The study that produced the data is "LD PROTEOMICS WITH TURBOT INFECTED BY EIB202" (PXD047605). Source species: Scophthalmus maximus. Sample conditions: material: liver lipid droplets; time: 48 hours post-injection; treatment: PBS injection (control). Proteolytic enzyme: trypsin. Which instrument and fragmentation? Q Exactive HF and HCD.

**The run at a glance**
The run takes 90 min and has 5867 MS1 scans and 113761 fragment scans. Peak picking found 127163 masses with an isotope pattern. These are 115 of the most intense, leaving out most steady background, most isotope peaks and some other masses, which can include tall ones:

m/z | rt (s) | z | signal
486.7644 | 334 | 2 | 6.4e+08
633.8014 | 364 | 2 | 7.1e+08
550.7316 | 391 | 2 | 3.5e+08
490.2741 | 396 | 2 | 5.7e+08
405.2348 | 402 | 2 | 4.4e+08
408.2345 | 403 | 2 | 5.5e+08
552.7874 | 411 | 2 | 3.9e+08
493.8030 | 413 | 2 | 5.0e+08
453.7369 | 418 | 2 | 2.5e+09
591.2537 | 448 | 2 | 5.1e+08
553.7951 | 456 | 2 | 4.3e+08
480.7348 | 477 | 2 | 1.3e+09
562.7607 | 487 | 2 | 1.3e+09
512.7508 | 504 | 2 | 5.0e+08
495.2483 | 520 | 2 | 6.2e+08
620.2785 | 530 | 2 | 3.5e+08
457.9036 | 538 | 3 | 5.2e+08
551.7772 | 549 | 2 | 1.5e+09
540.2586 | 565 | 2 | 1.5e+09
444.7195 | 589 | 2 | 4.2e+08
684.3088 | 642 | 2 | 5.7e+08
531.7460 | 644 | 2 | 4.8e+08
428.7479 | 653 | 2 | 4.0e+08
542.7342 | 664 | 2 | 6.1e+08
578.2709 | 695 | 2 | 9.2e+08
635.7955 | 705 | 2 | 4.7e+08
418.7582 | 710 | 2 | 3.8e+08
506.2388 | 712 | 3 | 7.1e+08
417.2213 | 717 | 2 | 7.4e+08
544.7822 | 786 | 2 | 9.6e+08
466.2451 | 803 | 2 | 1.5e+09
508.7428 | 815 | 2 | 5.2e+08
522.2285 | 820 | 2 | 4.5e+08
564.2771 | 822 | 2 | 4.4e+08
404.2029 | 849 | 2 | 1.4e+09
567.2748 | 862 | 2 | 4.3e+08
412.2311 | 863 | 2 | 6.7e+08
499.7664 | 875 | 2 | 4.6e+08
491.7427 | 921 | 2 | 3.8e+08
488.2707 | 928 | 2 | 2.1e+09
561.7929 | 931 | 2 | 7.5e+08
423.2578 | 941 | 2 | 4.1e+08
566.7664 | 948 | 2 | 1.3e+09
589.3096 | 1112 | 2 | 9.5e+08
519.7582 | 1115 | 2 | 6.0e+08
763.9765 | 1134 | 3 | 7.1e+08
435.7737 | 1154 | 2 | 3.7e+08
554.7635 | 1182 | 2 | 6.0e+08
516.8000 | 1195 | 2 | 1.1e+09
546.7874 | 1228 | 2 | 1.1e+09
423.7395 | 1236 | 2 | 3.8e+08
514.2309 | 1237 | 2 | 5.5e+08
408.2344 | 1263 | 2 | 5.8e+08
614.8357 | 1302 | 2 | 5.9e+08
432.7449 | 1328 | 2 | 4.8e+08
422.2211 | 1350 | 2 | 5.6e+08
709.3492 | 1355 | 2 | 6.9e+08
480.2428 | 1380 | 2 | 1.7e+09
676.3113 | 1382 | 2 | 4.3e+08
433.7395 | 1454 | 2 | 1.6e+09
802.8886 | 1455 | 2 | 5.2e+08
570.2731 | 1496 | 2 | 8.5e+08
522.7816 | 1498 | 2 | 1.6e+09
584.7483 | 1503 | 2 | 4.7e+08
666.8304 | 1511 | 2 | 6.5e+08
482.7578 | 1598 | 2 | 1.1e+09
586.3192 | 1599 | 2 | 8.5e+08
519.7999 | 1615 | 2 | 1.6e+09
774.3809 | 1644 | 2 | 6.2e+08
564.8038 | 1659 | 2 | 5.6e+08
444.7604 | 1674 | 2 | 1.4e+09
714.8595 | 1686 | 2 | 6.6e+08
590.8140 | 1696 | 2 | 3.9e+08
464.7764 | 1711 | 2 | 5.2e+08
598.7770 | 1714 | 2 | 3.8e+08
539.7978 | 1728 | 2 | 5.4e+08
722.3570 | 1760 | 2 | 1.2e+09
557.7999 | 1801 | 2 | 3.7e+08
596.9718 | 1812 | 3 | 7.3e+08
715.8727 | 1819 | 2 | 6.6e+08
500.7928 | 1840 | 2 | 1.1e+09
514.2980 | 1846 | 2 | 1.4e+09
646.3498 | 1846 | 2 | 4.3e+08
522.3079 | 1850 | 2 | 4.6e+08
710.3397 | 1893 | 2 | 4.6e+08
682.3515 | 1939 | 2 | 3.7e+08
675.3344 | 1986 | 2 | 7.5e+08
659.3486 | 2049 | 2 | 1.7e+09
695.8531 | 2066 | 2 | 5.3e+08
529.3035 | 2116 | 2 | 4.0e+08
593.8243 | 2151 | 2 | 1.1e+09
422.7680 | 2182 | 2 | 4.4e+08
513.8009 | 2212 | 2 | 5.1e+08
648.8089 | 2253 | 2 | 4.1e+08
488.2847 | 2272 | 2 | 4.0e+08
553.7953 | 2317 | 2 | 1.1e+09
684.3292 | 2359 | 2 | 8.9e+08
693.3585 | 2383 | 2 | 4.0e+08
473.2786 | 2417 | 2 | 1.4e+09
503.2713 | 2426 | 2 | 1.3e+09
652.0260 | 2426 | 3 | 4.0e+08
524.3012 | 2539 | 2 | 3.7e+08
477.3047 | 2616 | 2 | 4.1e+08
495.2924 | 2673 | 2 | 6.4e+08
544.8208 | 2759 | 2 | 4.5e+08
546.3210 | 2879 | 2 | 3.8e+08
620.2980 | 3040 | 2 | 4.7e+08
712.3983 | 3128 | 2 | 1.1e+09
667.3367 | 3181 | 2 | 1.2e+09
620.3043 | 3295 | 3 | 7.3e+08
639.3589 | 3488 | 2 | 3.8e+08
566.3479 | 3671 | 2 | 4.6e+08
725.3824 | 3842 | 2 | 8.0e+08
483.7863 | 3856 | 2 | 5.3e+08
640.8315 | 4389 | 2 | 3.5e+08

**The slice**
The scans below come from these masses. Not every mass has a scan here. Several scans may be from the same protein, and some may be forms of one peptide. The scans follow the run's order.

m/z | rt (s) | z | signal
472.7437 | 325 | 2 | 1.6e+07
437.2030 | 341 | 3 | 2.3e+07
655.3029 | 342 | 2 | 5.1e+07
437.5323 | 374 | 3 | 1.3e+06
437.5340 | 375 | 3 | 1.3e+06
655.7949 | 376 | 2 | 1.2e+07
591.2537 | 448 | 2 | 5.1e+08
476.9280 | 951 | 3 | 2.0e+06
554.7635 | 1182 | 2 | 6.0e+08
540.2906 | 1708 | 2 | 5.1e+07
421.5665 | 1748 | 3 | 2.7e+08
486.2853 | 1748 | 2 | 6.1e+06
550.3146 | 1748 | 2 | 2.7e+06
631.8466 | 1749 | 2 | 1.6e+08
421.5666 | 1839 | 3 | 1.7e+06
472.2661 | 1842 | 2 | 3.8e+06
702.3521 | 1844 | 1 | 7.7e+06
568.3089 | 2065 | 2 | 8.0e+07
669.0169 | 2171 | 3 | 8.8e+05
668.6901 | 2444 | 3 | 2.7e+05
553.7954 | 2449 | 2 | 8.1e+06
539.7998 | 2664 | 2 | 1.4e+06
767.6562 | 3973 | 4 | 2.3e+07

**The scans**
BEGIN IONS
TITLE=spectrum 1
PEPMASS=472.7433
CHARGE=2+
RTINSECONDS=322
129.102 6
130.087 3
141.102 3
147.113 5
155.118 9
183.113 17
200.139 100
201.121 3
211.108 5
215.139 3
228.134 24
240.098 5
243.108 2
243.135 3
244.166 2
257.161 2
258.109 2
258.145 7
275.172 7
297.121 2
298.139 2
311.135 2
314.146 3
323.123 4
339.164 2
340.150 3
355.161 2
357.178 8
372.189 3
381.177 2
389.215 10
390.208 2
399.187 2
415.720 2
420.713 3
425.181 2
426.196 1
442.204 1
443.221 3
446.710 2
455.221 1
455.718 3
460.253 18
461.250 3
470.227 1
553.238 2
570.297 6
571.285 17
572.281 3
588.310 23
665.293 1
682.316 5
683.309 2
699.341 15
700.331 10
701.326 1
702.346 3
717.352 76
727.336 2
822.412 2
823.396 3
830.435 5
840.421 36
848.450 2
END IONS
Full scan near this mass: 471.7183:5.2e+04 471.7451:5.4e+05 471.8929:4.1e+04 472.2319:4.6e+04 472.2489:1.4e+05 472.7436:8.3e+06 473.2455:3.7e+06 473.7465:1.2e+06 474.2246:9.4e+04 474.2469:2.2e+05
Match: NLEQANQK, probability 99%
From: Putative keratin type I cytoskeletal 18-like isoform 2 (SMAX5B_002699, A0A2U9C280)
Fragment annotation:
* 147.113 = y1
* 275.172 = y2
* 389.215 = y3
* 460.253 = y4
* 588.310 = y5
* 717.352 = y6
* 830.435 = y7
* 415.720 = y7^2+
* 228.134 = b2
* 357.178 = b3
* 129.102 = y1-18
* 130.087 = y1-17
* 257.161 = y2-18
* 258.145 = y2-17
* 372.189 = y3-17
* 443.221 = y4-17
* 571.285 = y5-17
* 699.341 = y6-18
* 700.331 = y6-17
* 211.108 = b2-17
* 339.164 = b3-18
* 340.150 = b3-17
* 200.139 = a2
* 215.139 = int(LE-28)
* 240.098 = int(EQ-18)
* 243.108 = int(NQ)
* 243.135 = int(LE)
* 258.109 = int(EQ)
* 314.146 = int(QAN)
* 442.204 = int(QANQ)

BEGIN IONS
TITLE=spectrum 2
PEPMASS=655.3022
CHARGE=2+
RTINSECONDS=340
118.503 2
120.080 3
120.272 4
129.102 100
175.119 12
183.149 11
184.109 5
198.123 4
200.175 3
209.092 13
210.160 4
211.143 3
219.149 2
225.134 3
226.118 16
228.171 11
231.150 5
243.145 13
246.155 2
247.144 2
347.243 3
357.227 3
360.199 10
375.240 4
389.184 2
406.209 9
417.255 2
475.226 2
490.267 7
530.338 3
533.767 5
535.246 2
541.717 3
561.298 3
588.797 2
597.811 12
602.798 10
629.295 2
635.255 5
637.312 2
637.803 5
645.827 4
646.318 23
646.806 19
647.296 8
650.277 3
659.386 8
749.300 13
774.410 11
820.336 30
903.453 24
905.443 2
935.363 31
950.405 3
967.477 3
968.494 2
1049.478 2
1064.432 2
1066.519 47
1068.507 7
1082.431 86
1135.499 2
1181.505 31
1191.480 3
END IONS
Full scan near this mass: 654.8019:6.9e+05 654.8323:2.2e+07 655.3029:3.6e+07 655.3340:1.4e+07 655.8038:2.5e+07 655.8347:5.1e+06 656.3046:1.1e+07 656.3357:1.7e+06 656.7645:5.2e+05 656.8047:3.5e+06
Match: KVFDANC(cam)DNAR, probability 99%
From: Putative keratin type I cytoskeletal 18-like isoform 2 (SMAX5B_002699, A0A2U9C280)
Fragment annotation:
* 175.119 = y1
* 246.155 = y2
* 360.199 = y3
* 475.226 = y4
* 635.255 = y5
* 749.300 = y6
* 820.336 = y7
* 935.363 = y8
* 1082.431 = y9
* 541.717 = y9^2+
* 1181.505 = y10
* 228.171 = b2
* 375.240 = b3
* 490.267 = b4
* 561.298 = b5
* 950.405 = b8
* 210.160 = b2-18
* 211.143 = b2-17
* 357.227 = b3-18
* 200.175 = a2
* 347.243 = a3
* 219.149 = int(VF-28)
* 247.144 = int(VF)
* 120.080 = F immonium
Looks chimeric with: NKYEDEINKR/2 at m/z 654.83, with b2 243.145, b3 406.209, y3 417.255, y4 530.338, b5 650.277, y5 659.386, y6 774.410, y7 903.453, y8 1066.519

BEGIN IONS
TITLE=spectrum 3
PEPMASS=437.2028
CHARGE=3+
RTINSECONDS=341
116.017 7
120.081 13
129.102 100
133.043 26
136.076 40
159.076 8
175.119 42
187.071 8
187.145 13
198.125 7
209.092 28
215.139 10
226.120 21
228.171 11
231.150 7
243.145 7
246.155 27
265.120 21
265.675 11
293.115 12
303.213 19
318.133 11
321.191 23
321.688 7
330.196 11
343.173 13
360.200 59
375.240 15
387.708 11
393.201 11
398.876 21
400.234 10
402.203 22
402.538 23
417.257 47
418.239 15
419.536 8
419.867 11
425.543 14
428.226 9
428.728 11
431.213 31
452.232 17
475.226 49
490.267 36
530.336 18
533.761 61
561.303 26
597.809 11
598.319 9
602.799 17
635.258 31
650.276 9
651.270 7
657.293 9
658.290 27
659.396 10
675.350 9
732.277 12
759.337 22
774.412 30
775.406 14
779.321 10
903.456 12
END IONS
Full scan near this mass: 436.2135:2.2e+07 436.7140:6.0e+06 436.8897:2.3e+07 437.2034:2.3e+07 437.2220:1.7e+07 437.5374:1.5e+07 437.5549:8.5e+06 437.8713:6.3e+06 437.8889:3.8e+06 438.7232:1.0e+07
The same neutral mass as scan 2, at another charge and at about the same time. Recurring here: scan 2's b3, b4, b5, y1, y2, y3, y4 and y5.
Match: KVFDANC(cam)DNAR, probability 99%
From: Putative keratin type I cytoskeletal 18-like isoform 2 (SMAX5B_002699, A0A2U9C280)
Fragment annotation:
* 175.119 = y1
* 246.155 = y2
* 360.200 = y3
* 475.226 = y4
* 635.258 = y5
* 318.133 = y5^2+
* 228.171 = b2
* 375.240 = b3
* 490.267 = b4
* 561.303 = b5
* 675.350 = b6
* 343.173 = y3-17
* 732.277 = y6-17
* 120.081 = F immonium
* 133.043 = C(cam) immonium
Looks chimeric with: NKYEDEINKR/3 at m/z 436.89, with b2 243.145, y2 303.213, y3 417.257, b5 650.276, y6 774.412, b6 779.321, y7 903.456

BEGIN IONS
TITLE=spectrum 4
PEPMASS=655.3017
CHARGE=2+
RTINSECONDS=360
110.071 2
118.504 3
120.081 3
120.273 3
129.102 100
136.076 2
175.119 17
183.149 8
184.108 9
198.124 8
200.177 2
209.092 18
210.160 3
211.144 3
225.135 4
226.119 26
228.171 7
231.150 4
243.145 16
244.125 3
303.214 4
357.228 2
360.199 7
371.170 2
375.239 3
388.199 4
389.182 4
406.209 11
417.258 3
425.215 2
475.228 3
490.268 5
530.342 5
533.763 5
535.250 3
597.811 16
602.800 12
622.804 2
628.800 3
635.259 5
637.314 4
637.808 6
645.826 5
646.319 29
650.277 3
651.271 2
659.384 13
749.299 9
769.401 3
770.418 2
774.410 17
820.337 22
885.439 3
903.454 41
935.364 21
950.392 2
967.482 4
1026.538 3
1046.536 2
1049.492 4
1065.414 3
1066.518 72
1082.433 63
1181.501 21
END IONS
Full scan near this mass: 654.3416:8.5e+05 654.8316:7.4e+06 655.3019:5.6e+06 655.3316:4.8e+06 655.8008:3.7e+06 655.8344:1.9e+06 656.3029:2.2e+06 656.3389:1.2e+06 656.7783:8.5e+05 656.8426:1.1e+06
The same precursor as scan 2 and at about the same time. Shared peaks include that scan's y3, y4, y5, y6, y7, y8, y9 and y10.
Match: KVFDANC(cam)DNAR, probability 99%
From: Putative keratin type I cytoskeletal 18-like isoform 2 (SMAX5B_002699, A0A2U9C280)
Fragment annotation:
* 175.119 = y1
* 360.199 = y3
* 475.228 = y4
* 635.259 = y5
* 749.299 = y6
* 820.337 = y7
* 935.364 = y8
* 1082.433 = y9
* 1181.501 = y10
* 228.171 = b2
* 375.239 = b3
* 490.268 = b4
* 1065.414 = y9-17
* 210.160 = b2-18
* 211.144 = b2-17
* 357.228 = b3-18
* 200.177 = a2
* 120.081 = F immonium
Looks chimeric with: NKYEDEINKR/2 at m/z 654.83, with b2 243.145, y2 303.214, b3 406.209, y3 417.258, y4 530.342, b4 535.250, b5 650.277, y5 659.384, y6 774.410, y7 903.454, y8 1066.518

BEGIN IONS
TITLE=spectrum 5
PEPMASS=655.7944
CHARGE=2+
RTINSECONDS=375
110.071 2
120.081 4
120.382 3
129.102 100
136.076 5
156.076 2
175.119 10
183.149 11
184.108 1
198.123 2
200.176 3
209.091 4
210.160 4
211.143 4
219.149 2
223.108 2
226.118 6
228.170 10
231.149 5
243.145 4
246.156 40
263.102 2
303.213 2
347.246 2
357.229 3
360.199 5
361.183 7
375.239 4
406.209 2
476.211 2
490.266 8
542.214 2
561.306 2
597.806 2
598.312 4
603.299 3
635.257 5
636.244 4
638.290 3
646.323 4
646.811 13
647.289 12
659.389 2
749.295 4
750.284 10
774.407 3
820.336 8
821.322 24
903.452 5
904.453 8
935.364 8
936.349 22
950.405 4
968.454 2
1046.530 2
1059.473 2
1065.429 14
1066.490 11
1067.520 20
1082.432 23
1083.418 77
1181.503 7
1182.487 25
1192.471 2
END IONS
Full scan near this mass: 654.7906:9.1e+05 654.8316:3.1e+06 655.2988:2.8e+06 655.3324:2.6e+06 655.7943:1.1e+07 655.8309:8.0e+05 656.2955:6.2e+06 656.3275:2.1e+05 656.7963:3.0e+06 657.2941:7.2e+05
Relative to scan 2, this peptide measures about 0.98 Da heavier. Recurring here: that scan's b2, b3, b4, b5, b8, y1 and y2. Moved by the same mass: scan 2's y3 to 361.183, y4 to 476.211, y5 to 636.244, y6 to 750.284, y7 to 821.322.
Match: KVFDANC(cam)DN(deam)AR, probability 99%
From: Putative keratin type I cytoskeletal 18-like isoform 2 (SMAX5B_002699, A0A2U9C280)
Fragment annotation:
* 175.119 = y1
* 246.156 = y2
* 361.183 = y3
* 476.211 = y4
* 636.244 = y5
* 750.284 = y6
* 821.322 = y7
* 936.349 = y8
* 1083.418 = y9
* 542.214 = y9^2+
* 1182.487 = y10
* 228.170 = b2
* 375.239 = b3
* 490.266 = b4
* 561.306 = b5
* 950.405 = b8
* 1065.429 = b9
* 210.160 = b2-18
* 211.143 = b2-17
* 357.229 = b3-18
* 200.176 = a2
* 347.246 = a3
* 647.289 = prec-17^2+
* 263.102 = int(FD)
* 120.081 = F immonium

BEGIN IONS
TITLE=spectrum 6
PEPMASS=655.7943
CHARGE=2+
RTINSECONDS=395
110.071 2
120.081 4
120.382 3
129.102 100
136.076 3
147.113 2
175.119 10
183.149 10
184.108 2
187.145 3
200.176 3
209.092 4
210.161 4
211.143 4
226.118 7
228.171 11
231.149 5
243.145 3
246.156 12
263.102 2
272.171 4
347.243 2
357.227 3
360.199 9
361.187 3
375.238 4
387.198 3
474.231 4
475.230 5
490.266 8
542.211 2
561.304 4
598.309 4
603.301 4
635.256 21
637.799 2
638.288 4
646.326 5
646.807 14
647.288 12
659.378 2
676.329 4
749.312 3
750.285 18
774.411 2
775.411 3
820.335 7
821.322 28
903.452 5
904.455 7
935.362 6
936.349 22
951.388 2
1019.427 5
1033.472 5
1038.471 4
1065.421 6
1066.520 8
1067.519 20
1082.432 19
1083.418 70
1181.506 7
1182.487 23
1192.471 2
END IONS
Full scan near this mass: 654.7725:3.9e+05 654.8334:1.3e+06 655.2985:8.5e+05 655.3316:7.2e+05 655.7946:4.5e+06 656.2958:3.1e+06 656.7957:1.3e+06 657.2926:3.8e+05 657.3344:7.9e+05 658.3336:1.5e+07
Same precursor as scan 5 and at about the same time. A modification may sit on another residue here, which would move the fragments between the two sites. Shared peaks include scan 5's y1, y2, y6, y7, y8, y9, y9^2+ and y10.
Match: KVFDAN(deam)C(cam)DNAR, probability 99%
From: Putative keratin type I cytoskeletal 18-like isoform 2 (SMAX5B_002699, A0A2U9C280)
Fragment annotation:
* 175.119 = y1
* 246.156 = y2
* 360.199 = y3
* 475.230 = y4
* 635.256 = y5
* 750.285 = y6
* 821.322 = y7
* 936.349 = y8
* 1083.418 = y9
* 542.211 = y9^2+
* 1182.487 = y10
* 228.171 = b2
* 375.238 = b3
* 490.266 = b4
* 561.304 = b5
* 676.329 = b6
* 951.388 = b8
* 210.161 = b2-18
* 211.143 = b2-17
* 357.227 = b3-18
* 200.176 = a2
* 347.243 = a3
* 263.102 = int(FD)
* 120.081 = F immonium

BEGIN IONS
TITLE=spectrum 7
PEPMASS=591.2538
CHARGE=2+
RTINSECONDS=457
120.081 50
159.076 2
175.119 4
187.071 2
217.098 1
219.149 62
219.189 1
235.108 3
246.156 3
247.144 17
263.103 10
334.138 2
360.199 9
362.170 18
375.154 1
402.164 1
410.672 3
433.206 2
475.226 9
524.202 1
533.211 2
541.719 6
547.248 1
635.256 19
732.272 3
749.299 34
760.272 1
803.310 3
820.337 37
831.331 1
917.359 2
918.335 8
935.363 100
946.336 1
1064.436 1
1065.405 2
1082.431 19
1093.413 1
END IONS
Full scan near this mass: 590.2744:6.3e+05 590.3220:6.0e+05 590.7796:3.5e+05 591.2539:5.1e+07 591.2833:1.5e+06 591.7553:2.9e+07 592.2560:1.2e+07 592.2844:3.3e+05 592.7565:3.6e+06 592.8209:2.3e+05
Compared with scan 3, this peptide measures about 128.09 Da lighter. The peaks in common include scan 3's y1, y2, y3, y4 and y5. Moved by the same mass: scan 3's b3 to 247.144 (b2 here), b4 to 362.170 (b3 here), b5 to 433.206 (b4 here), b6 to 547.248 (b5 here).
Match: VFDANC(cam)DNAR, probability 99%
From: Putative keratin type I cytoskeletal 18-like isoform 2 (SMAX5B_002699, A0A2U9C280)
Fragment annotation:
* 175.119 = y1
* 246.156 = y2
* 360.199 = y3
* 475.226 = y4
* 635.256 = y5
* 749.299 = y6
* 375.154 = y6^2+
* 820.337 = y7
* 410.672 = y7^2+
* 935.363 = y8
* 1082.431 = y9
* 541.719 = y9^2+
* 247.144 = b2
* 362.170 = b3
* 433.206 = b4
* 547.248 = b5
* 732.272 = y6-17
* 803.310 = y7-17
* 917.359 = y8-18
* 1065.405 = y9-17
* 533.211 = y9-17^2+
* 918.335 = b8-18
* 219.149 = a2
* 159.076 = int(DA-28)
* 187.071 = int(DA)
* 235.108 = int(FD-28)
* 263.103 = int(FD)
* 334.138 = int(FDA)
* 120.081 = F immonium

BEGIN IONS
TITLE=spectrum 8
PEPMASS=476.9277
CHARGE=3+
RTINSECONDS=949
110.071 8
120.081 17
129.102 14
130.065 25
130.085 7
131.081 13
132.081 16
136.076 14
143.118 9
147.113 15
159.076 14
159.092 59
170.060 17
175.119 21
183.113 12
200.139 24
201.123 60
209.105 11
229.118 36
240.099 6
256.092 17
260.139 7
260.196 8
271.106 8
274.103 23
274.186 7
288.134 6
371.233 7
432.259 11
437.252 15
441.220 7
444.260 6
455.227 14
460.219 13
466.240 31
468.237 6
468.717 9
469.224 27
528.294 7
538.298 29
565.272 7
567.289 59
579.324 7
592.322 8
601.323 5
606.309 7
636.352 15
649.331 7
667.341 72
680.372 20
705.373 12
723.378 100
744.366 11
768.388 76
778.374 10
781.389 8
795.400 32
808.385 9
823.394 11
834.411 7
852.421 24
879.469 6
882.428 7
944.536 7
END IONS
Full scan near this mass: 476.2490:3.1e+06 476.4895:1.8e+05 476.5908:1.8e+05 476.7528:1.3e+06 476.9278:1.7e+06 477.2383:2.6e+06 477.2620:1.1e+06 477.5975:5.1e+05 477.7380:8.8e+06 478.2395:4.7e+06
Match: NLEQAN(deam)QKLEIK, probability 60% or N(deam)LEQANQKLEIK, probability 5%
The fragments leave the site open.
From: Putative keratin type I cytoskeletal 18-like isoform 2 (SMAX5B_002699, A0A2U9C280), if the peptide is right
Fragment annotation, taking the likeliest candidate:
* 147.113 = y1
* 260.196 = y2
* 437.252 = y7^2+
* 944.536 = y8
* 601.323 = y10^2+
* 129.102 = y1-18
* 130.085 = y1-17
* 371.233 = y3-18
* 528.294 = y9-17^2+
* 592.322 = y10-18^2+
* 455.227 = b8-18^2+
* 200.139 = a2

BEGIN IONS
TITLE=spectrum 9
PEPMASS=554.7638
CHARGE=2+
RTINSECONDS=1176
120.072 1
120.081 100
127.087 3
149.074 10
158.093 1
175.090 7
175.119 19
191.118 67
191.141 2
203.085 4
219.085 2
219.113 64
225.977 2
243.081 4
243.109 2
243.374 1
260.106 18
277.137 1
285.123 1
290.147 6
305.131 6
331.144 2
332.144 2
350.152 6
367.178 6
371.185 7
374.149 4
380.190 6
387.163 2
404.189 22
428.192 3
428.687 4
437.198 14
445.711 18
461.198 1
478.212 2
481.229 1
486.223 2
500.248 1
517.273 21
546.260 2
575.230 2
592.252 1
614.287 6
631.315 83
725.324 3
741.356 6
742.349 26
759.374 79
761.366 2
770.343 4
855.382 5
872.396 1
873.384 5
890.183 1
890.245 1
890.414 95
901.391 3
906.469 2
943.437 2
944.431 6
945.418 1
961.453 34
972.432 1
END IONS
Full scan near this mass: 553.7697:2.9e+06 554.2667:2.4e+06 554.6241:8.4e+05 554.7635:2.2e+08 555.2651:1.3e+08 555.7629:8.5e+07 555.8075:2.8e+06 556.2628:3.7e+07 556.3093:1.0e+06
Match: FAMQNLNDR, probability 99%
From: Putative keratin type I cytoskeletal 18-like isoform 2 (SMAX5B_002699, A0A2U9C280)
Fragment annotation:
* 175.119 = y1
* 290.147 = y2
* 404.189 = y3
* 517.273 = y4
* 631.315 = y5
* 759.374 = y6
* 380.190 = y6^2+
* 890.414 = y7
* 445.711 = y7^2+
* 961.453 = y8
* 481.229 = y8^2+
* 219.113 = b2
* 350.152 = b3
* 478.212 = b4
* 592.252 = b5
* 158.093 = y1-17
* 387.163 = y3-17
* 500.248 = y4-17
* 614.287 = y5-17
* 741.356 = y6-18
* 742.349 = y6-17
* 371.185 = y6-18^2+
* 872.396 = y7-18
* 873.384 = y7-17
* 437.198 = y7-17^2+
* 943.437 = y8-18
* 944.431 = y8-17
* 332.144 = b3-18
* 575.230 = b5-17
* 191.118 = a2
* 175.090 = int(AM-28)
* 203.085 = int(AM)
* 243.109 = int(QN)
* 260.106 = int(MQ)
* 331.144 = int(AMQ)
* 374.149 = int(MQN)
* 120.081 = F immonium

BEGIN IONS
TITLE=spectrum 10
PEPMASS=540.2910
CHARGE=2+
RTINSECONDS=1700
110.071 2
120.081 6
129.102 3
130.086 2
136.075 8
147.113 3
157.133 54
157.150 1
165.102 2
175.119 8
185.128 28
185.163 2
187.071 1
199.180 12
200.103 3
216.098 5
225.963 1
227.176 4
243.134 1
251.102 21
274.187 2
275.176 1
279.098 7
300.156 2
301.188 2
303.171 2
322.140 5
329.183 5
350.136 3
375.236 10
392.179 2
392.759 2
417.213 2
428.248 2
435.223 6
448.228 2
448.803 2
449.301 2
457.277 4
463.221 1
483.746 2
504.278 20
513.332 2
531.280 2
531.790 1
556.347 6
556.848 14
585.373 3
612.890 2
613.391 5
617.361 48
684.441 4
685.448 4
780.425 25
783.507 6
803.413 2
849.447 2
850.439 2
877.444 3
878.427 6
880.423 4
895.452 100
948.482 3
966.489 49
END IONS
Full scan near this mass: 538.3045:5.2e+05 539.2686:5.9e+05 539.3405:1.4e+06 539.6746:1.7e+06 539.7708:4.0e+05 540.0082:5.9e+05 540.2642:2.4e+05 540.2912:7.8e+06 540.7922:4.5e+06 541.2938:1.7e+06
Match: LAN(deam)YLETVR, probability 99%
From: Putative keratin type I cytoskeletal 18-like isoform 2 (SMAX5B_002699, A0A2U9C280)
Fragment annotation:
* 175.119 = y1
* 274.187 = y2
* 375.236 = y3
* 504.278 = y4
* 617.361 = y5
* 780.425 = y6
* 895.452 = y7
* 448.228 = y7^2+
* 966.489 = y8
* 483.746 = y8^2+
* 185.128 = b2
* 300.156 = b3
* 463.221 = b4
* 877.444 = y7-18
* 878.427 = y7-17
* 948.482 = y8-18
* 157.133 = a2
* 435.223 = a4
* 531.280 = prec-18^2+
* 187.071 = int(AN(deam))
* 243.134 = int(LE)
* 251.102 = int(N(deam)Y-28)
* 279.098 = int(N(deam)Y)
* 350.136 = int(AN(deam)Y)
* 392.179 = int(N(deam)YL)
* 136.075 = Y immonium

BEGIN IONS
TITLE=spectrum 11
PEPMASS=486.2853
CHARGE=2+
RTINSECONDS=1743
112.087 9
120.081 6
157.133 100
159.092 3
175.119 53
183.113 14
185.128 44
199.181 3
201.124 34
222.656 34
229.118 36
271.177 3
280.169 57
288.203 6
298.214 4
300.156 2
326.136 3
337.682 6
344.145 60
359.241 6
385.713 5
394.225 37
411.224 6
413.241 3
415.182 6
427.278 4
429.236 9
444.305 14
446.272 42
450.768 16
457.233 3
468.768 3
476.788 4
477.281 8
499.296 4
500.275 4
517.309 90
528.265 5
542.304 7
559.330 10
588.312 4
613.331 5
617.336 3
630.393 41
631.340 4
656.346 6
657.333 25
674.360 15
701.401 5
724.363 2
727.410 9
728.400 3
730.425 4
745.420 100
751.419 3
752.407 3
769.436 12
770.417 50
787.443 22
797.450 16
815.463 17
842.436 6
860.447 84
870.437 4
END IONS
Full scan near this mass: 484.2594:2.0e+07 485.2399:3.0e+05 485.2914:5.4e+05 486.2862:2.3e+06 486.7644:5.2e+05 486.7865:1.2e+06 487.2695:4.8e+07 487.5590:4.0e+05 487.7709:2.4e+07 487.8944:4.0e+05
Match: AILDDLRR, probability 95%
From: Putative keratin type I cytoskeletal 18-like isoform 2 (SMAX5B_002699, A0A2U9C280)
Fragment annotation:
* 175.119 = y1
* 444.305 = y3
* 559.330 = y4
* 280.169 = y4^2+
* 674.360 = y5
* 337.682 = y5^2+
* 787.443 = y6
* 394.225 = y6^2+
* 450.768 = y7^2+
* 185.128 = b2
* 298.214 = b3
* 413.241 = b4
* 528.265 = b5
* 797.450 = b7
* 427.278 = y3-17
* 542.304 = y4-17
* 656.346 = y5-18
* 657.333 = y5-17
* 769.436 = y6-18
* 770.417 = y6-17
* 385.713 = y6-17^2+
* 157.133 = a2
* 500.275 = a5
* 477.281 = prec-18^2+
* 201.124 = int(LD-28)
* 229.118 = int(LD)
* 344.145 = int(LDD)
* 457.233 = int(ILDD)
* 112.087 = R-17 immonium

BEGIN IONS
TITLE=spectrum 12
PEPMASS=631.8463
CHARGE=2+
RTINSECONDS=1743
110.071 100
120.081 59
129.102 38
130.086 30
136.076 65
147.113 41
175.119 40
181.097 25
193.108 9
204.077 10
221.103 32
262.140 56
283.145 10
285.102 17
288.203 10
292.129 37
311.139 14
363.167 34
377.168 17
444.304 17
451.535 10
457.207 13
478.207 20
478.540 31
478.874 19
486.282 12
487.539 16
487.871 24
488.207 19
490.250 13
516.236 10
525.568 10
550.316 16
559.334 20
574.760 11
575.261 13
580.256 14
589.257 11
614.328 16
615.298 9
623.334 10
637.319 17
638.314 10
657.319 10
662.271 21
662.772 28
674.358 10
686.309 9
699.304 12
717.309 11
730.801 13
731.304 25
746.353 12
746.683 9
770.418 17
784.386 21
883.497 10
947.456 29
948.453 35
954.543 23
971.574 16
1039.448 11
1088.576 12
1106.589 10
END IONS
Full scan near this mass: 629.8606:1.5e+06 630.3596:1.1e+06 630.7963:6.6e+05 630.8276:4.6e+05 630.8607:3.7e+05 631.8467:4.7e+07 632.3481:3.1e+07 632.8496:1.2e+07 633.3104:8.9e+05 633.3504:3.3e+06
Compared with scan 11, this peptide measures about 291.12 Da heavier. The two peak together, so the shorter may have broken off the longer in the ion source. The peaks in common include that scan's y1, y3, y4 and y5. Shifted by that mass: scan 11's b7 to 1088.576 (b9 here).
Match: YQAILDDLRR, probability 99%
From: Putative keratin type I cytoskeletal 18-like isoform 2 (SMAX5B_002699, A0A2U9C280)
Fragment annotation:
* 175.119 = y1
* 444.304 = y3
* 559.334 = y4
* 674.358 = y5
* 971.574 = y8
* 486.282 = y8^2+
* 550.316 = y9^2+
* 292.129 = b2
* 363.167 = b3
* 1088.576 = b9
* 770.418 = y6-17
* 883.497 = y7-17
* 954.543 = y8-17
* 623.334 = prec-17^2+
* 136.076 = Y immonium

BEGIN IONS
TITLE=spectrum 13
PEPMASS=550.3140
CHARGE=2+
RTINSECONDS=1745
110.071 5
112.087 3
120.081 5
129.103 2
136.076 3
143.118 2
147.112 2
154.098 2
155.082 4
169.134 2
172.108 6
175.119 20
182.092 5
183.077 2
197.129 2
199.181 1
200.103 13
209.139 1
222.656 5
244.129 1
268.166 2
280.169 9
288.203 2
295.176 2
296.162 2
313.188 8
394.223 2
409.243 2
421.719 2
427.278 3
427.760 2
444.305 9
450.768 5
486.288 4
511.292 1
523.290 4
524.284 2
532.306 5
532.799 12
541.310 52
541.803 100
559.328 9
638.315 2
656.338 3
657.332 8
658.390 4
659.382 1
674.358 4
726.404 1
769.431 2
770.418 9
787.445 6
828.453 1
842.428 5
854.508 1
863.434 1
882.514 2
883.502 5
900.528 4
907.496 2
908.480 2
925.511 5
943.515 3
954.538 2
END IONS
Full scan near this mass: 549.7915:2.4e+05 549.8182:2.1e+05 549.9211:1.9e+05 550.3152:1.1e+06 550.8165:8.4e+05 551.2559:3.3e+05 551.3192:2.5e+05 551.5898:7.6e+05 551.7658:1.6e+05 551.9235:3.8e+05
Relative to scan 11, the neutral mass is about 128.06 Da heavier. The two peak together, so the shorter may have broken off the longer in the ion source. Recurring here: scan 11's y1, y3, y4, y4^2+, y5, y6, y6^2+ and y7^2+. Moved by the same mass: that scan's b2 to 313.188 (b3 here), b7 to 925.511 (b8 here).
Match: QAILDDLRR, probability 98%
From: Putative keratin type I cytoskeletal 18-like isoform 2 (SMAX5B_002699, A0A2U9C280)
Fragment annotation:
* 175.119 = y1
* 444.305 = y3
* 559.328 = y4
* 280.169 = y4^2+
* 674.358 = y5
* 787.445 = y6
* 394.223 = y6^2+
* 900.528 = y7
* 450.768 = y7^2+
* 486.288 = y8^2+
* 200.103 = b2
* 313.188 = b3
* 925.511 = b8
* 427.278 = y3-17
* 657.332 = y5-17
* 769.431 = y6-18
* 770.418 = y6-17
* 882.514 = y7-18
* 883.502 = y7-17
* 954.538 = y8-17
* 182.092 = b2-18
* 183.077 = b2-17
* 295.176 = b3-18
* 296.162 = b3-17
* 409.243 = b4-17
* 523.290 = b5-18
* 638.315 = b6-18
* 907.496 = b8-18
* 908.480 = b8-17
* 172.108 = a2
* 541.310 = prec-18^2+
* 541.803 = prec-17^2+
* 112.087 = R-17 immonium

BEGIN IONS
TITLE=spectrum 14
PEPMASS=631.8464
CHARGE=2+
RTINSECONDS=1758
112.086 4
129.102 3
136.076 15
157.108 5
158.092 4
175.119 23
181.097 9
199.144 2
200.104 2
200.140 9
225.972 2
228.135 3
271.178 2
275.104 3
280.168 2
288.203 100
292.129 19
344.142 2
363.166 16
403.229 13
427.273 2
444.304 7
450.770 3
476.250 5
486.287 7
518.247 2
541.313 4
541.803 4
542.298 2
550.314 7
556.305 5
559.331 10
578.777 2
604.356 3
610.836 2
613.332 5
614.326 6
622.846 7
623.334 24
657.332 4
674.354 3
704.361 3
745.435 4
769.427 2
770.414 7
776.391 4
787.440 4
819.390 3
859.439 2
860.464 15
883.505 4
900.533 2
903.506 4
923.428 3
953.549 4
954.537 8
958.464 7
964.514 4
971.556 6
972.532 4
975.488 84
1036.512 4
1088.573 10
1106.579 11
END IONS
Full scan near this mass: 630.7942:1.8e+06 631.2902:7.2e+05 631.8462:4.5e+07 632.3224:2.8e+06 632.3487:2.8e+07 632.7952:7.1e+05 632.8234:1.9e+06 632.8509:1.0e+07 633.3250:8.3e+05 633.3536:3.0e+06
The same precursor as scan 12 and at about the same time. Shared peaks include that scan's b9, y1, y3, y4, y5, y8, y8^2+ and y9^2+.
Match: YQAILDDLRR, probability 98%
From: Putative keratin type I cytoskeletal 18-like isoform 2 (SMAX5B_002699, A0A2U9C280)
Fragment annotation:
* 175.119 = y1
* 444.304 = y3
* 559.331 = y4
* 674.354 = y5
* 787.440 = y6
* 900.533 = y7
* 450.770 = y7^2+
* 971.556 = y8
* 486.287 = y8^2+
* 550.314 = y9^2+
* 292.129 = b2
* 363.166 = b3
* 476.250 = b4
* 704.361 = b6
* 819.390 = b7
* 1088.573 = b9
* 157.108 = y1-18
* 158.092 = y1-17
* 427.273 = y3-17
* 657.332 = y5-17
* 769.427 = y6-18
* 770.414 = y6-17
* 883.505 = y7-17
* 953.549 = y8-18
* 954.537 = y8-17
* 541.803 = y9-17^2+
* 275.104 = b2-17
* 622.846 = prec-18^2+
* 623.334 = prec-17^2+
* 200.104 = int(QA)
* 112.086 = R-17 immonium
* 136.076 = Y immonium

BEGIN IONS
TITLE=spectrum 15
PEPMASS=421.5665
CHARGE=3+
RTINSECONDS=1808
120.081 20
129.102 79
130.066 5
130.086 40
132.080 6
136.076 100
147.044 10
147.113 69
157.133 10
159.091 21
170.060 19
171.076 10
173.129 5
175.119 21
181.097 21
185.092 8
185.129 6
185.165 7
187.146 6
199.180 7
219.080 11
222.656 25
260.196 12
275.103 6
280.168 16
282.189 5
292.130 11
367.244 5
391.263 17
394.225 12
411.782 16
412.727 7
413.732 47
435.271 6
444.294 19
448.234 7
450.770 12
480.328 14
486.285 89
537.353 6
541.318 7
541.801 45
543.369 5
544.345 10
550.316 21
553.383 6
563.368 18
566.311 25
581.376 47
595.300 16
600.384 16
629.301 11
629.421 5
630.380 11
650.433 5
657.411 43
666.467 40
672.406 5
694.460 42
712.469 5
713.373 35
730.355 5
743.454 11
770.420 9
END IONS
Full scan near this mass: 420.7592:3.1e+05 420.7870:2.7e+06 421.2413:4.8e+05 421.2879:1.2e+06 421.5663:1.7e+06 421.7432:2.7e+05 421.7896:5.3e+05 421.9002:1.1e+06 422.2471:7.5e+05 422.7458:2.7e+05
Same neutral mass as scan 12, in a different charge state. Recurring here: that scan's b2, y1, y8^2+ and y9^2+.
Match: YQAILDDLRR, probability 99%
From: Putative keratin type I cytoskeletal 18-like isoform 2 (SMAX5B_002699, A0A2U9C280)
Fragment annotation:
* 175.119 = y1
* 222.656 = y3^2+
* 280.168 = y4^2+
* 394.225 = y6^2+
* 450.770 = y7^2+
* 486.285 = y8^2+
* 550.316 = y9^2+
* 292.130 = b2
* 541.318 = y4-18
* 770.420 = y6-17
* 541.801 = y9-17^2+
* 275.103 = b2-17
* 136.076 = Y immonium

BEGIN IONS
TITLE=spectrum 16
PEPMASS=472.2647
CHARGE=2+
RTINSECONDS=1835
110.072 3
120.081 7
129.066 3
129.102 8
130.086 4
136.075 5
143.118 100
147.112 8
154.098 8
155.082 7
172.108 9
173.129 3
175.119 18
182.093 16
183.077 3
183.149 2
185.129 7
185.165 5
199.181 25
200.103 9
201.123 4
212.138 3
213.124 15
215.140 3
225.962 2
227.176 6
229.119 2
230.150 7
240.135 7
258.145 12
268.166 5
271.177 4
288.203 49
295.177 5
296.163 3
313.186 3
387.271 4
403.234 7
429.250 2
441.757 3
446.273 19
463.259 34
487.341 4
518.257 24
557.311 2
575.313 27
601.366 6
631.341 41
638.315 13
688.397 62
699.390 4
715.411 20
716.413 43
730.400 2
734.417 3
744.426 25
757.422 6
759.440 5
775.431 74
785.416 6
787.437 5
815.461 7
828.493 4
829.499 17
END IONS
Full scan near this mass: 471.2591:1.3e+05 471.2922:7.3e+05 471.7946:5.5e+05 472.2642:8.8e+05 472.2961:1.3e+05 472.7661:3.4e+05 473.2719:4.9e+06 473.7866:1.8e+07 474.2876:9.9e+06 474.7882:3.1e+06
Compared with scan 13, this peptide measures about 156.10 Da lighter. The peaks in common include that scan's b2, b3 and y1. Shifted by that mass: scan 13's y3 to 288.203 (y2 here), y4 to 403.234 (y3 here), y5 to 518.257 (y4 here), y6 to 631.341 (y5 here), y7 to 744.426 (y6 here).
Match: QAILDDLR, probability 75% or QAIIDDLR, probability 25%
Leucine and isoleucine cannot be told apart here.
From: Putative keratin type I cytoskeletal 18-like isoform 2 (SMAX5B_002699, A0A2U9C280)
Fragment annotation, taking the likeliest candidate:
* 175.119 = y1
* 288.203 = y2
* 403.234 = y3
* 518.257 = y4
* 631.341 = y5
* 744.426 = y6
* 815.461 = y7
* 200.103 = b2
* 313.186 = b3
* 271.177 = y2-17
* 182.093 = b2-18
* 183.077 = b2-17
* 295.177 = b3-18
* 296.163 = b3-17
* 638.315 = b6-18
* 172.108 = a2
* 463.259 = prec-18^2+

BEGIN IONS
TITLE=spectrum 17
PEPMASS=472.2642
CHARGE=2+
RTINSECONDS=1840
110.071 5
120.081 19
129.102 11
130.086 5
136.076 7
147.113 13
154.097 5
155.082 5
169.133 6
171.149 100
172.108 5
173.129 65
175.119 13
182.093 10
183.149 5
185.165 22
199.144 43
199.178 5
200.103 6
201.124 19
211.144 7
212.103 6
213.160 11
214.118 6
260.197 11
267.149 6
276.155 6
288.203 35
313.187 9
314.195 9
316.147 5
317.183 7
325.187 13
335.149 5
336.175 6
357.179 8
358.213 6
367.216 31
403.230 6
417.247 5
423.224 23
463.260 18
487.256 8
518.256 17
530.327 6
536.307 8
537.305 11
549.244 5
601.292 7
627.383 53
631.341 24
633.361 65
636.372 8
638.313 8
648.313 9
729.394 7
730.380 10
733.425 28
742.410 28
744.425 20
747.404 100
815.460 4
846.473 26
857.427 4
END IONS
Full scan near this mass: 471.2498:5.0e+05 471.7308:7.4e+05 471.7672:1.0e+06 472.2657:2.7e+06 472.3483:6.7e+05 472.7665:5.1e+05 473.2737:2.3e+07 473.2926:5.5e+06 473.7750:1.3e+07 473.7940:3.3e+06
Compared with scan 13, this peptide measures about 156.10 Da lighter. Shared peaks include that scan's b2, b3 and y1. Moved by the same mass: that scan's y3 to 288.203 (y2 here), y4 to 403.230 (y3 here), y5 to 518.256 (y4 here), y6 to 631.341 (y5 here), y7 to 744.425 (y6 here).
Match: QAILDDLR, probability 75% or QAIIDDLR, probability 25%
Leucine and isoleucine cannot be told apart here.
From: Putative keratin type I cytoskeletal 18-like isoform 2 (SMAX5B_002699, A0A2U9C280)
Fragment annotation, taking the likeliest candidate:
* 175.119 = y1
* 288.203 = y2
* 403.230 = y3
* 518.256 = y4
* 631.341 = y5
* 744.425 = y6
* 815.460 = y7
* 200.103 = b2
* 313.187 = b3
* 182.093 = b2-18
* 638.313 = b6-18
* 172.108 = a2
* 463.260 = prec-18^2+

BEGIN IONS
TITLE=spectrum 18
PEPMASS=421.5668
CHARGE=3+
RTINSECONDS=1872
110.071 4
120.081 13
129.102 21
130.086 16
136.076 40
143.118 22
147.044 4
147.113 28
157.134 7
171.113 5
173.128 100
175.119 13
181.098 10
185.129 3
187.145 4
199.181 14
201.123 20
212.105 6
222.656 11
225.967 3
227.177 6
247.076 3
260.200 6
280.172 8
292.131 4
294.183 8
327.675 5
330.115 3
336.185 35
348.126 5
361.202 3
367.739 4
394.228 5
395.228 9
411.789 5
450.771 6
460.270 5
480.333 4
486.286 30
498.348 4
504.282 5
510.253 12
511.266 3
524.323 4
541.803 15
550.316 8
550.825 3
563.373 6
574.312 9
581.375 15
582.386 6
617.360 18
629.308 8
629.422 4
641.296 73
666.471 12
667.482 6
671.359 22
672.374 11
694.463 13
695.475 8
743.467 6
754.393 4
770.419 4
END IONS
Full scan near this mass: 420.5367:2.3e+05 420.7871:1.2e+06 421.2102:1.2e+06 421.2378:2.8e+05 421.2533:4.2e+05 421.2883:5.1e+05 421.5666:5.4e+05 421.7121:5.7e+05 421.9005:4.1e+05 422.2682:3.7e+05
Same neutral mass as scan 14, in a different charge state, but 2 min later. Shared peaks include scan 14's b2, y1, y7^2+, y8^2+ and y9^2+.
Match: YQAILDDLRR, probability 99%
From: Putative keratin type I cytoskeletal 18-like isoform 2 (SMAX5B_002699, A0A2U9C280)
Fragment annotation:
* 175.119 = y1
* 222.656 = y3^2+
* 280.172 = y4^2+
* 394.228 = y6^2+
* 450.771 = y7^2+
* 486.286 = y8^2+
* 550.316 = y9^2+
* 292.131 = b2
* 770.419 = y6-17
* 541.803 = y9-17^2+
* 136.076 = Y immonium

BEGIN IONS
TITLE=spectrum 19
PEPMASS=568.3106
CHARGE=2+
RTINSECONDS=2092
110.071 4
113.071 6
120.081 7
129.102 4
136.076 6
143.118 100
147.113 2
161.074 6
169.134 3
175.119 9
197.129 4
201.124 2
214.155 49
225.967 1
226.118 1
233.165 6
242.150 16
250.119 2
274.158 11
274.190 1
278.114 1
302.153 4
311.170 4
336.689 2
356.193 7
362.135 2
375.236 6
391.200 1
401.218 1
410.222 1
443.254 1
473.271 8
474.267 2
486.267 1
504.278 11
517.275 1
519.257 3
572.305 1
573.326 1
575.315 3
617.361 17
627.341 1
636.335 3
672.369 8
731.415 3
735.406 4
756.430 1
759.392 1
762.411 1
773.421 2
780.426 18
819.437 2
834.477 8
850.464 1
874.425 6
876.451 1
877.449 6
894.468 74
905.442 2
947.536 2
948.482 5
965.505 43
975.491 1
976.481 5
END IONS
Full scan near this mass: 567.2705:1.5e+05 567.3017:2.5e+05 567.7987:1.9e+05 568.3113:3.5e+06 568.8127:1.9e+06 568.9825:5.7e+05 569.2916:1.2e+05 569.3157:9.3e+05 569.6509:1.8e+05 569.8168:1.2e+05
Relative to scan 10, this peptide measures about 56.04 Da heavier. The peaks in common include that scan's y1, y2, y3, y4, y5 and y6. Shifted by that mass: that scan's b3 to 356.193, b4 to 519.257.
Match: (cam)-LANYLETVR, probability 80%
From: Putative keratin type I cytoskeletal 18-like isoform 2 (SMAX5B_002699, A0A2U9C280), if the peptide is right
Fragment annotation:
* 175.119 = y1
* 274.190 = y2
* 375.236 = y3
* 504.278 = y4
* 617.361 = y5
* 780.426 = y6
* 894.468 = y7
* 965.505 = y8
* 242.150 = b2
* 356.193 = b3
* 519.257 = b4
* 486.267 = y4-18
* 762.411 = y6-18
* 876.451 = y7-18
* 877.449 = y7-17
* 948.482 = y8-17
* 143.118 = a1
* 214.155 = a2
* 201.124 = int(TV)
* 250.119 = int(NY-28)
* 278.114 = int(NY)
* 391.200 = int(NYL)
* 443.254 = int(LETV)
* 136.076 = Y immonium

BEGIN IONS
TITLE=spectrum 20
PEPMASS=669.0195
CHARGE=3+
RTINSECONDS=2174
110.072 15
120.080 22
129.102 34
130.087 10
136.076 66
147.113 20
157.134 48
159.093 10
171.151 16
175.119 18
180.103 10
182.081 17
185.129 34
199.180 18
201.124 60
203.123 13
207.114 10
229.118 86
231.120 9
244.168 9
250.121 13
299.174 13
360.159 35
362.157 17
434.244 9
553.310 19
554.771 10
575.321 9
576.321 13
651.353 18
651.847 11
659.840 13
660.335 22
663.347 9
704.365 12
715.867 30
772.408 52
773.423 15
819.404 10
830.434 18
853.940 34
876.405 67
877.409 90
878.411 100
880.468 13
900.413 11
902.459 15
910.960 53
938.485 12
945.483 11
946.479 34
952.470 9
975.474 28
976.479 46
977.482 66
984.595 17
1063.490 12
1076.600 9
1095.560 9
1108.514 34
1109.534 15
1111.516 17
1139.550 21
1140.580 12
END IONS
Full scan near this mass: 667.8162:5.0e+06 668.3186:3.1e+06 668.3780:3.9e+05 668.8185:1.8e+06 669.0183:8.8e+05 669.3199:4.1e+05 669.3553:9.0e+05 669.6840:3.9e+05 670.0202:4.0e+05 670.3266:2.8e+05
Against scan 10, the neutral mass is about 925.47 Da heavier. Shared peaks include that scan's b2. Shifted by that mass, divided by the ion's charge: that scan's y7^2+ to 910.960 (y15^2+ here), y8^2+ to 946.479 (y16^2+ here).
Match: LANYLETVRN(deam)LEQANQK, probability 85% or LANYLETVRNLEQAN(deam)QK, probability 5%
The fragments leave the site open.
From: Putative keratin type I cytoskeletal 18-like isoform 2 (SMAX5B_002699, A0A2U9C280)
Fragment annotation, taking the likeliest candidate:
* 147.113 = y1
* 830.434 = y7
* 715.867 = y12^2+
* 772.408 = y13^2+
* 853.940 = y14^2+
* 910.960 = y15^2+
* 946.479 = y16^2+
* 185.129 = b2
* 299.174 = b3
* 575.321 = b5
* 704.365 = b6
* 129.102 = y1-18
* 130.087 = y1-17
* 157.134 = a2
* 663.347 = prec-17^3+
* 136.076 = Y immonium

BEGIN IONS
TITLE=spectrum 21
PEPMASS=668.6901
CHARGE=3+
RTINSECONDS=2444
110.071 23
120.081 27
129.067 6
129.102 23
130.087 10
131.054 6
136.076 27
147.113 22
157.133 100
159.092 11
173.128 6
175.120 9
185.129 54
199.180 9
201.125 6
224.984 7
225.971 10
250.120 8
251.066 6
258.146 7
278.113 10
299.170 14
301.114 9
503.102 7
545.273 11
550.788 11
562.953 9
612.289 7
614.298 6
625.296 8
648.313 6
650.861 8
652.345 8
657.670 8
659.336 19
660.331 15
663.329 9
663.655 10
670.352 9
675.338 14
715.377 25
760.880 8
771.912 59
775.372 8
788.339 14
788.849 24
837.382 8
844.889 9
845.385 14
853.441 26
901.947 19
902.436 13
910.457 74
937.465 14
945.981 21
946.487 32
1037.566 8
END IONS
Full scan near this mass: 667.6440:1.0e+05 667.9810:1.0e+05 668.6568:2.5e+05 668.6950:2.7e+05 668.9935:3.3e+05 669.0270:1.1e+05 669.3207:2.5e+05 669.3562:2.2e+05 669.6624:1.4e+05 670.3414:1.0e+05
Relative to scan 20, the neutral mass is about 0.99 Da lighter. Recurring here: scan 20's b2, b3 and y1. Moved by the same mass, divided by the ion's charge: scan 20's y12^2+ to 715.377, y13^2+ to 771.912, y14^2+ to 853.441, y15^2+ to 910.457, y16^2+ to 945.981.
Match: LANYLETVRNLEQANQK, probability 99%
From: Putative keratin type I cytoskeletal 18-like isoform 2 (SMAX5B_002699, A0A2U9C280)
Fragment annotation:
* 147.113 = y1
* 550.788 = y9^2+
* 650.861 = y11^2+
* 715.377 = y12^2+
* 771.912 = y13^2+
* 853.441 = y14^2+
* 910.457 = y15^2+
* 945.981 = y16^2+
* 185.129 = b2
* 299.170 = b3
* 129.102 = y1-18
* 130.087 = y1-17
* 258.146 = y2-17
* 901.947 = y15-17^2+
* 937.465 = y16-17^2+
* 157.133 = a2
* 250.120 = int(NY-28)
* 278.113 = int(NY)
* 136.076 = Y immonium
* 946.487 = y16^2+ iso1

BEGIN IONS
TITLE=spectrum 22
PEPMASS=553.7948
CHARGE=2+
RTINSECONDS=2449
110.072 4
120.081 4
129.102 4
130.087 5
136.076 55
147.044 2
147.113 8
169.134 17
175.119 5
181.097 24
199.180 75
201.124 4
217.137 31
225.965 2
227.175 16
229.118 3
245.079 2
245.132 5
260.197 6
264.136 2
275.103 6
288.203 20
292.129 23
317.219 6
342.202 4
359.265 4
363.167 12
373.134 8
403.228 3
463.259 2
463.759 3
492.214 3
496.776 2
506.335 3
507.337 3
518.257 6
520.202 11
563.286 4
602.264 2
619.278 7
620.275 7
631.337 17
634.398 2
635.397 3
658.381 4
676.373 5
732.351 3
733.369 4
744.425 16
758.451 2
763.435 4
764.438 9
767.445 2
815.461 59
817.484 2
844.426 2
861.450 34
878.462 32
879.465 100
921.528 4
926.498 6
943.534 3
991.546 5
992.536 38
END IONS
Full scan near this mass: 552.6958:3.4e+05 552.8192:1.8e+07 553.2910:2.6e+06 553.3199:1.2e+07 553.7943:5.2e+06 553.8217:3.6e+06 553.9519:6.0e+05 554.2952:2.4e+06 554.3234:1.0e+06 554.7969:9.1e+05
Compared with scan 12, this peptide measures about 156.10 Da lighter. Shared peaks include scan 12's b2, b3 and y1. Shifted by that mass: that scan's y3 to 288.203 (y2 here), y4 to 403.228 (y3 here), y5 to 518.257 (y4 here), y8 to 815.461 (y7 here).
Match: YQAILDDLR, probability 65% or YQAIIDDLR, probability 30%
Leucine and isoleucine cannot be told apart here.
From: Putative keratin type I cytoskeletal 18-like isoform 2 (SMAX5B_002699, A0A2U9C280)
Fragment annotation, taking the likeliest candidate:
* 175.119 = y1
* 288.203 = y2
* 403.228 = y3
* 518.257 = y4
* 631.337 = y5
* 744.425 = y6
* 815.461 = y7
* 292.129 = b2
* 363.167 = b3
* 926.498 = y8-17
* 463.259 = y8-18^2+
* 275.103 = b2-17
* 264.136 = a2
* 136.076 = Y immonium
Looks chimeric with: IIDEQFVLK/2 at m/z 552.82, with y1 147.113, b2 227.175, y2 260.197, b3 342.202, y3 359.265, y4 506.335, y6 763.435, y7 878.462, y8 991.546

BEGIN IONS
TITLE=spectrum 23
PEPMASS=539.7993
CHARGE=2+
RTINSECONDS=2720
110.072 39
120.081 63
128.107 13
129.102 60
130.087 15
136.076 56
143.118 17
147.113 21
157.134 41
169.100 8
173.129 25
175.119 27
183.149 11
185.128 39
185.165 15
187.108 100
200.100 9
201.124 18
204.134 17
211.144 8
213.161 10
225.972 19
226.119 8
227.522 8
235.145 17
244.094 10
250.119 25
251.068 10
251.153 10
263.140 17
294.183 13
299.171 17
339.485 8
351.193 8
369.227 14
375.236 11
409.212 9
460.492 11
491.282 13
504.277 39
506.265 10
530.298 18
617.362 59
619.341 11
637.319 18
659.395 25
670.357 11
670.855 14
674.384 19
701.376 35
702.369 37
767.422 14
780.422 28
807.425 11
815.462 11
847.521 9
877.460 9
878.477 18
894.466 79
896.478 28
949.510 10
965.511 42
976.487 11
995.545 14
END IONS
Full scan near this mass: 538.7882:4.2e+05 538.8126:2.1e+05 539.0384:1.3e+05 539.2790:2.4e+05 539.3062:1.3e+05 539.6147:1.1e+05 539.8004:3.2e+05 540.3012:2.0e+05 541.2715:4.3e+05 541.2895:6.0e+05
Against scan 10, this peptide measures about 0.98 Da lighter. Shared peaks include that scan's b2, y1, y3, y4, y5 and y6. Moved by the same mass: scan 10's b3 to 299.171, y7 to 894.466, y8 to 965.511.
Match: LANYLETVR, probability 99%
From: Putative keratin type I cytoskeletal 18-like isoform 2 (SMAX5B_002699, A0A2U9C280)
Fragment annotation:
* 175.119 = y1
* 375.236 = y3
* 504.277 = y4
* 617.362 = y5
* 780.422 = y6
* 894.466 = y7
* 965.511 = y8
* 185.128 = b2
* 299.171 = b3
* 157.134 = a2
* 136.076 = Y immonium

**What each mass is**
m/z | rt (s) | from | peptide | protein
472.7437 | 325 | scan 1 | NLEQANQK | Putative keratin type I cytoskeletal 18-like isoform 2 (A0A2U9C280)
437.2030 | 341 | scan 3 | KVFDANC(cam)DNAR | Putative keratin type I cytoskeletal 18-like isoform 2 (A0A2U9C280)
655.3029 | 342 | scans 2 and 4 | KVFDANC(cam)DNAR | Putative keratin type I cytoskeletal 18-like isoform 2 (A0A2U9C280)
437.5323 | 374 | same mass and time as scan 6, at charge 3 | KVFDAN(deam)C(cam)DNAR | Putative keratin type I cytoskeletal 18-like isoform 2 (A0A2U9C280)
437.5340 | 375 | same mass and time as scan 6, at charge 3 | KVFDAN(deam)C(cam)DNAR | Putative keratin type I cytoskeletal 18-like isoform 2 (A0A2U9C280)
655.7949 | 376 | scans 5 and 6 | KVFDAN(deam)C(cam)DNAR | Putative keratin type I cytoskeletal 18-like isoform 2 (A0A2U9C280)
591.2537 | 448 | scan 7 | VFDANC(cam)DNAR | Putative keratin type I cytoskeletal 18-like isoform 2 (A0A2U9C280)
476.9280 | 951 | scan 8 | NLEQAN(deam)QKLEIK (uncertain) | Putative keratin type I cytoskeletal 18-like isoform 2 (A0A2U9C280), if the peptide is right
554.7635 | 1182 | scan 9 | FAMQNLNDR | Putative keratin type I cytoskeletal 18-like isoform 2 (A0A2U9C280)
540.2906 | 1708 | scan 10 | LAN(deam)YLETVR | Putative keratin type I cytoskeletal 18-like isoform 2 (A0A2U9C280)
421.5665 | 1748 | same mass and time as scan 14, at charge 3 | YQAILDDLRR | Putative keratin type I cytoskeletal 18-like isoform 2 (A0A2U9C280)
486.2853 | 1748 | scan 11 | AILDDLRR | Putative keratin type I cytoskeletal 18-like isoform 2 (A0A2U9C280)
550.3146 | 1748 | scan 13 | QAILDDLRR | Putative keratin type I cytoskeletal 18-like isoform 2 (A0A2U9C280)
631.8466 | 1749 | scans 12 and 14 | YQAILDDLRR | Putative keratin type I cytoskeletal 18-like isoform 2 (A0A2U9C280)
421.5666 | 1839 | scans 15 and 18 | YQAILDDLRR | Putative keratin type I cytoskeletal 18-like isoform 2 (A0A2U9C280)
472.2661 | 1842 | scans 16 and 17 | QAILDDLR (I or L uncertain) | Putative keratin type I cytoskeletal 18-like isoform 2 (A0A2U9C280)
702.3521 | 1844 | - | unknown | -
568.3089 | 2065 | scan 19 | (cam)-LANYLETVR (uncertain) | Putative keratin type I cytoskeletal 18-like isoform 2 (A0A2U9C280), if the peptide is right
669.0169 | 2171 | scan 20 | LANYLETVRN(deam)LEQANQK (site uncertain) | Putative keratin type I cytoskeletal 18-like isoform 2 (A0A2U9C280)
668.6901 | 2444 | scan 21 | LANYLETVRNLEQANQK | Putative keratin type I cytoskeletal 18-like isoform 2 (A0A2U9C280)
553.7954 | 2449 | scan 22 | YQAILDDLR (I or L uncertain) | Putative keratin type I cytoskeletal 18-like isoform 2 (A0A2U9C280)
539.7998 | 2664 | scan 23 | LANYLETVR | Putative keratin type I cytoskeletal 18-like isoform 2 (A0A2U9C280)
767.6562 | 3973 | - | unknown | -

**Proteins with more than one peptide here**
- Scans 1, 2, 3, 4, 5, 6, 7, 9, 10, 11, 12, 13, 14, 15, 16, 17, 18, 20, 21, 22 and 23: 11 peptides of Putative keratin type I cytoskeletal 18-like isoform 2 (SMAX5B_002699, A0A2U9C280). These scans cover residues 90-115 and 137-157 of its 435 residues. Scans 8 and 19 may belong here too.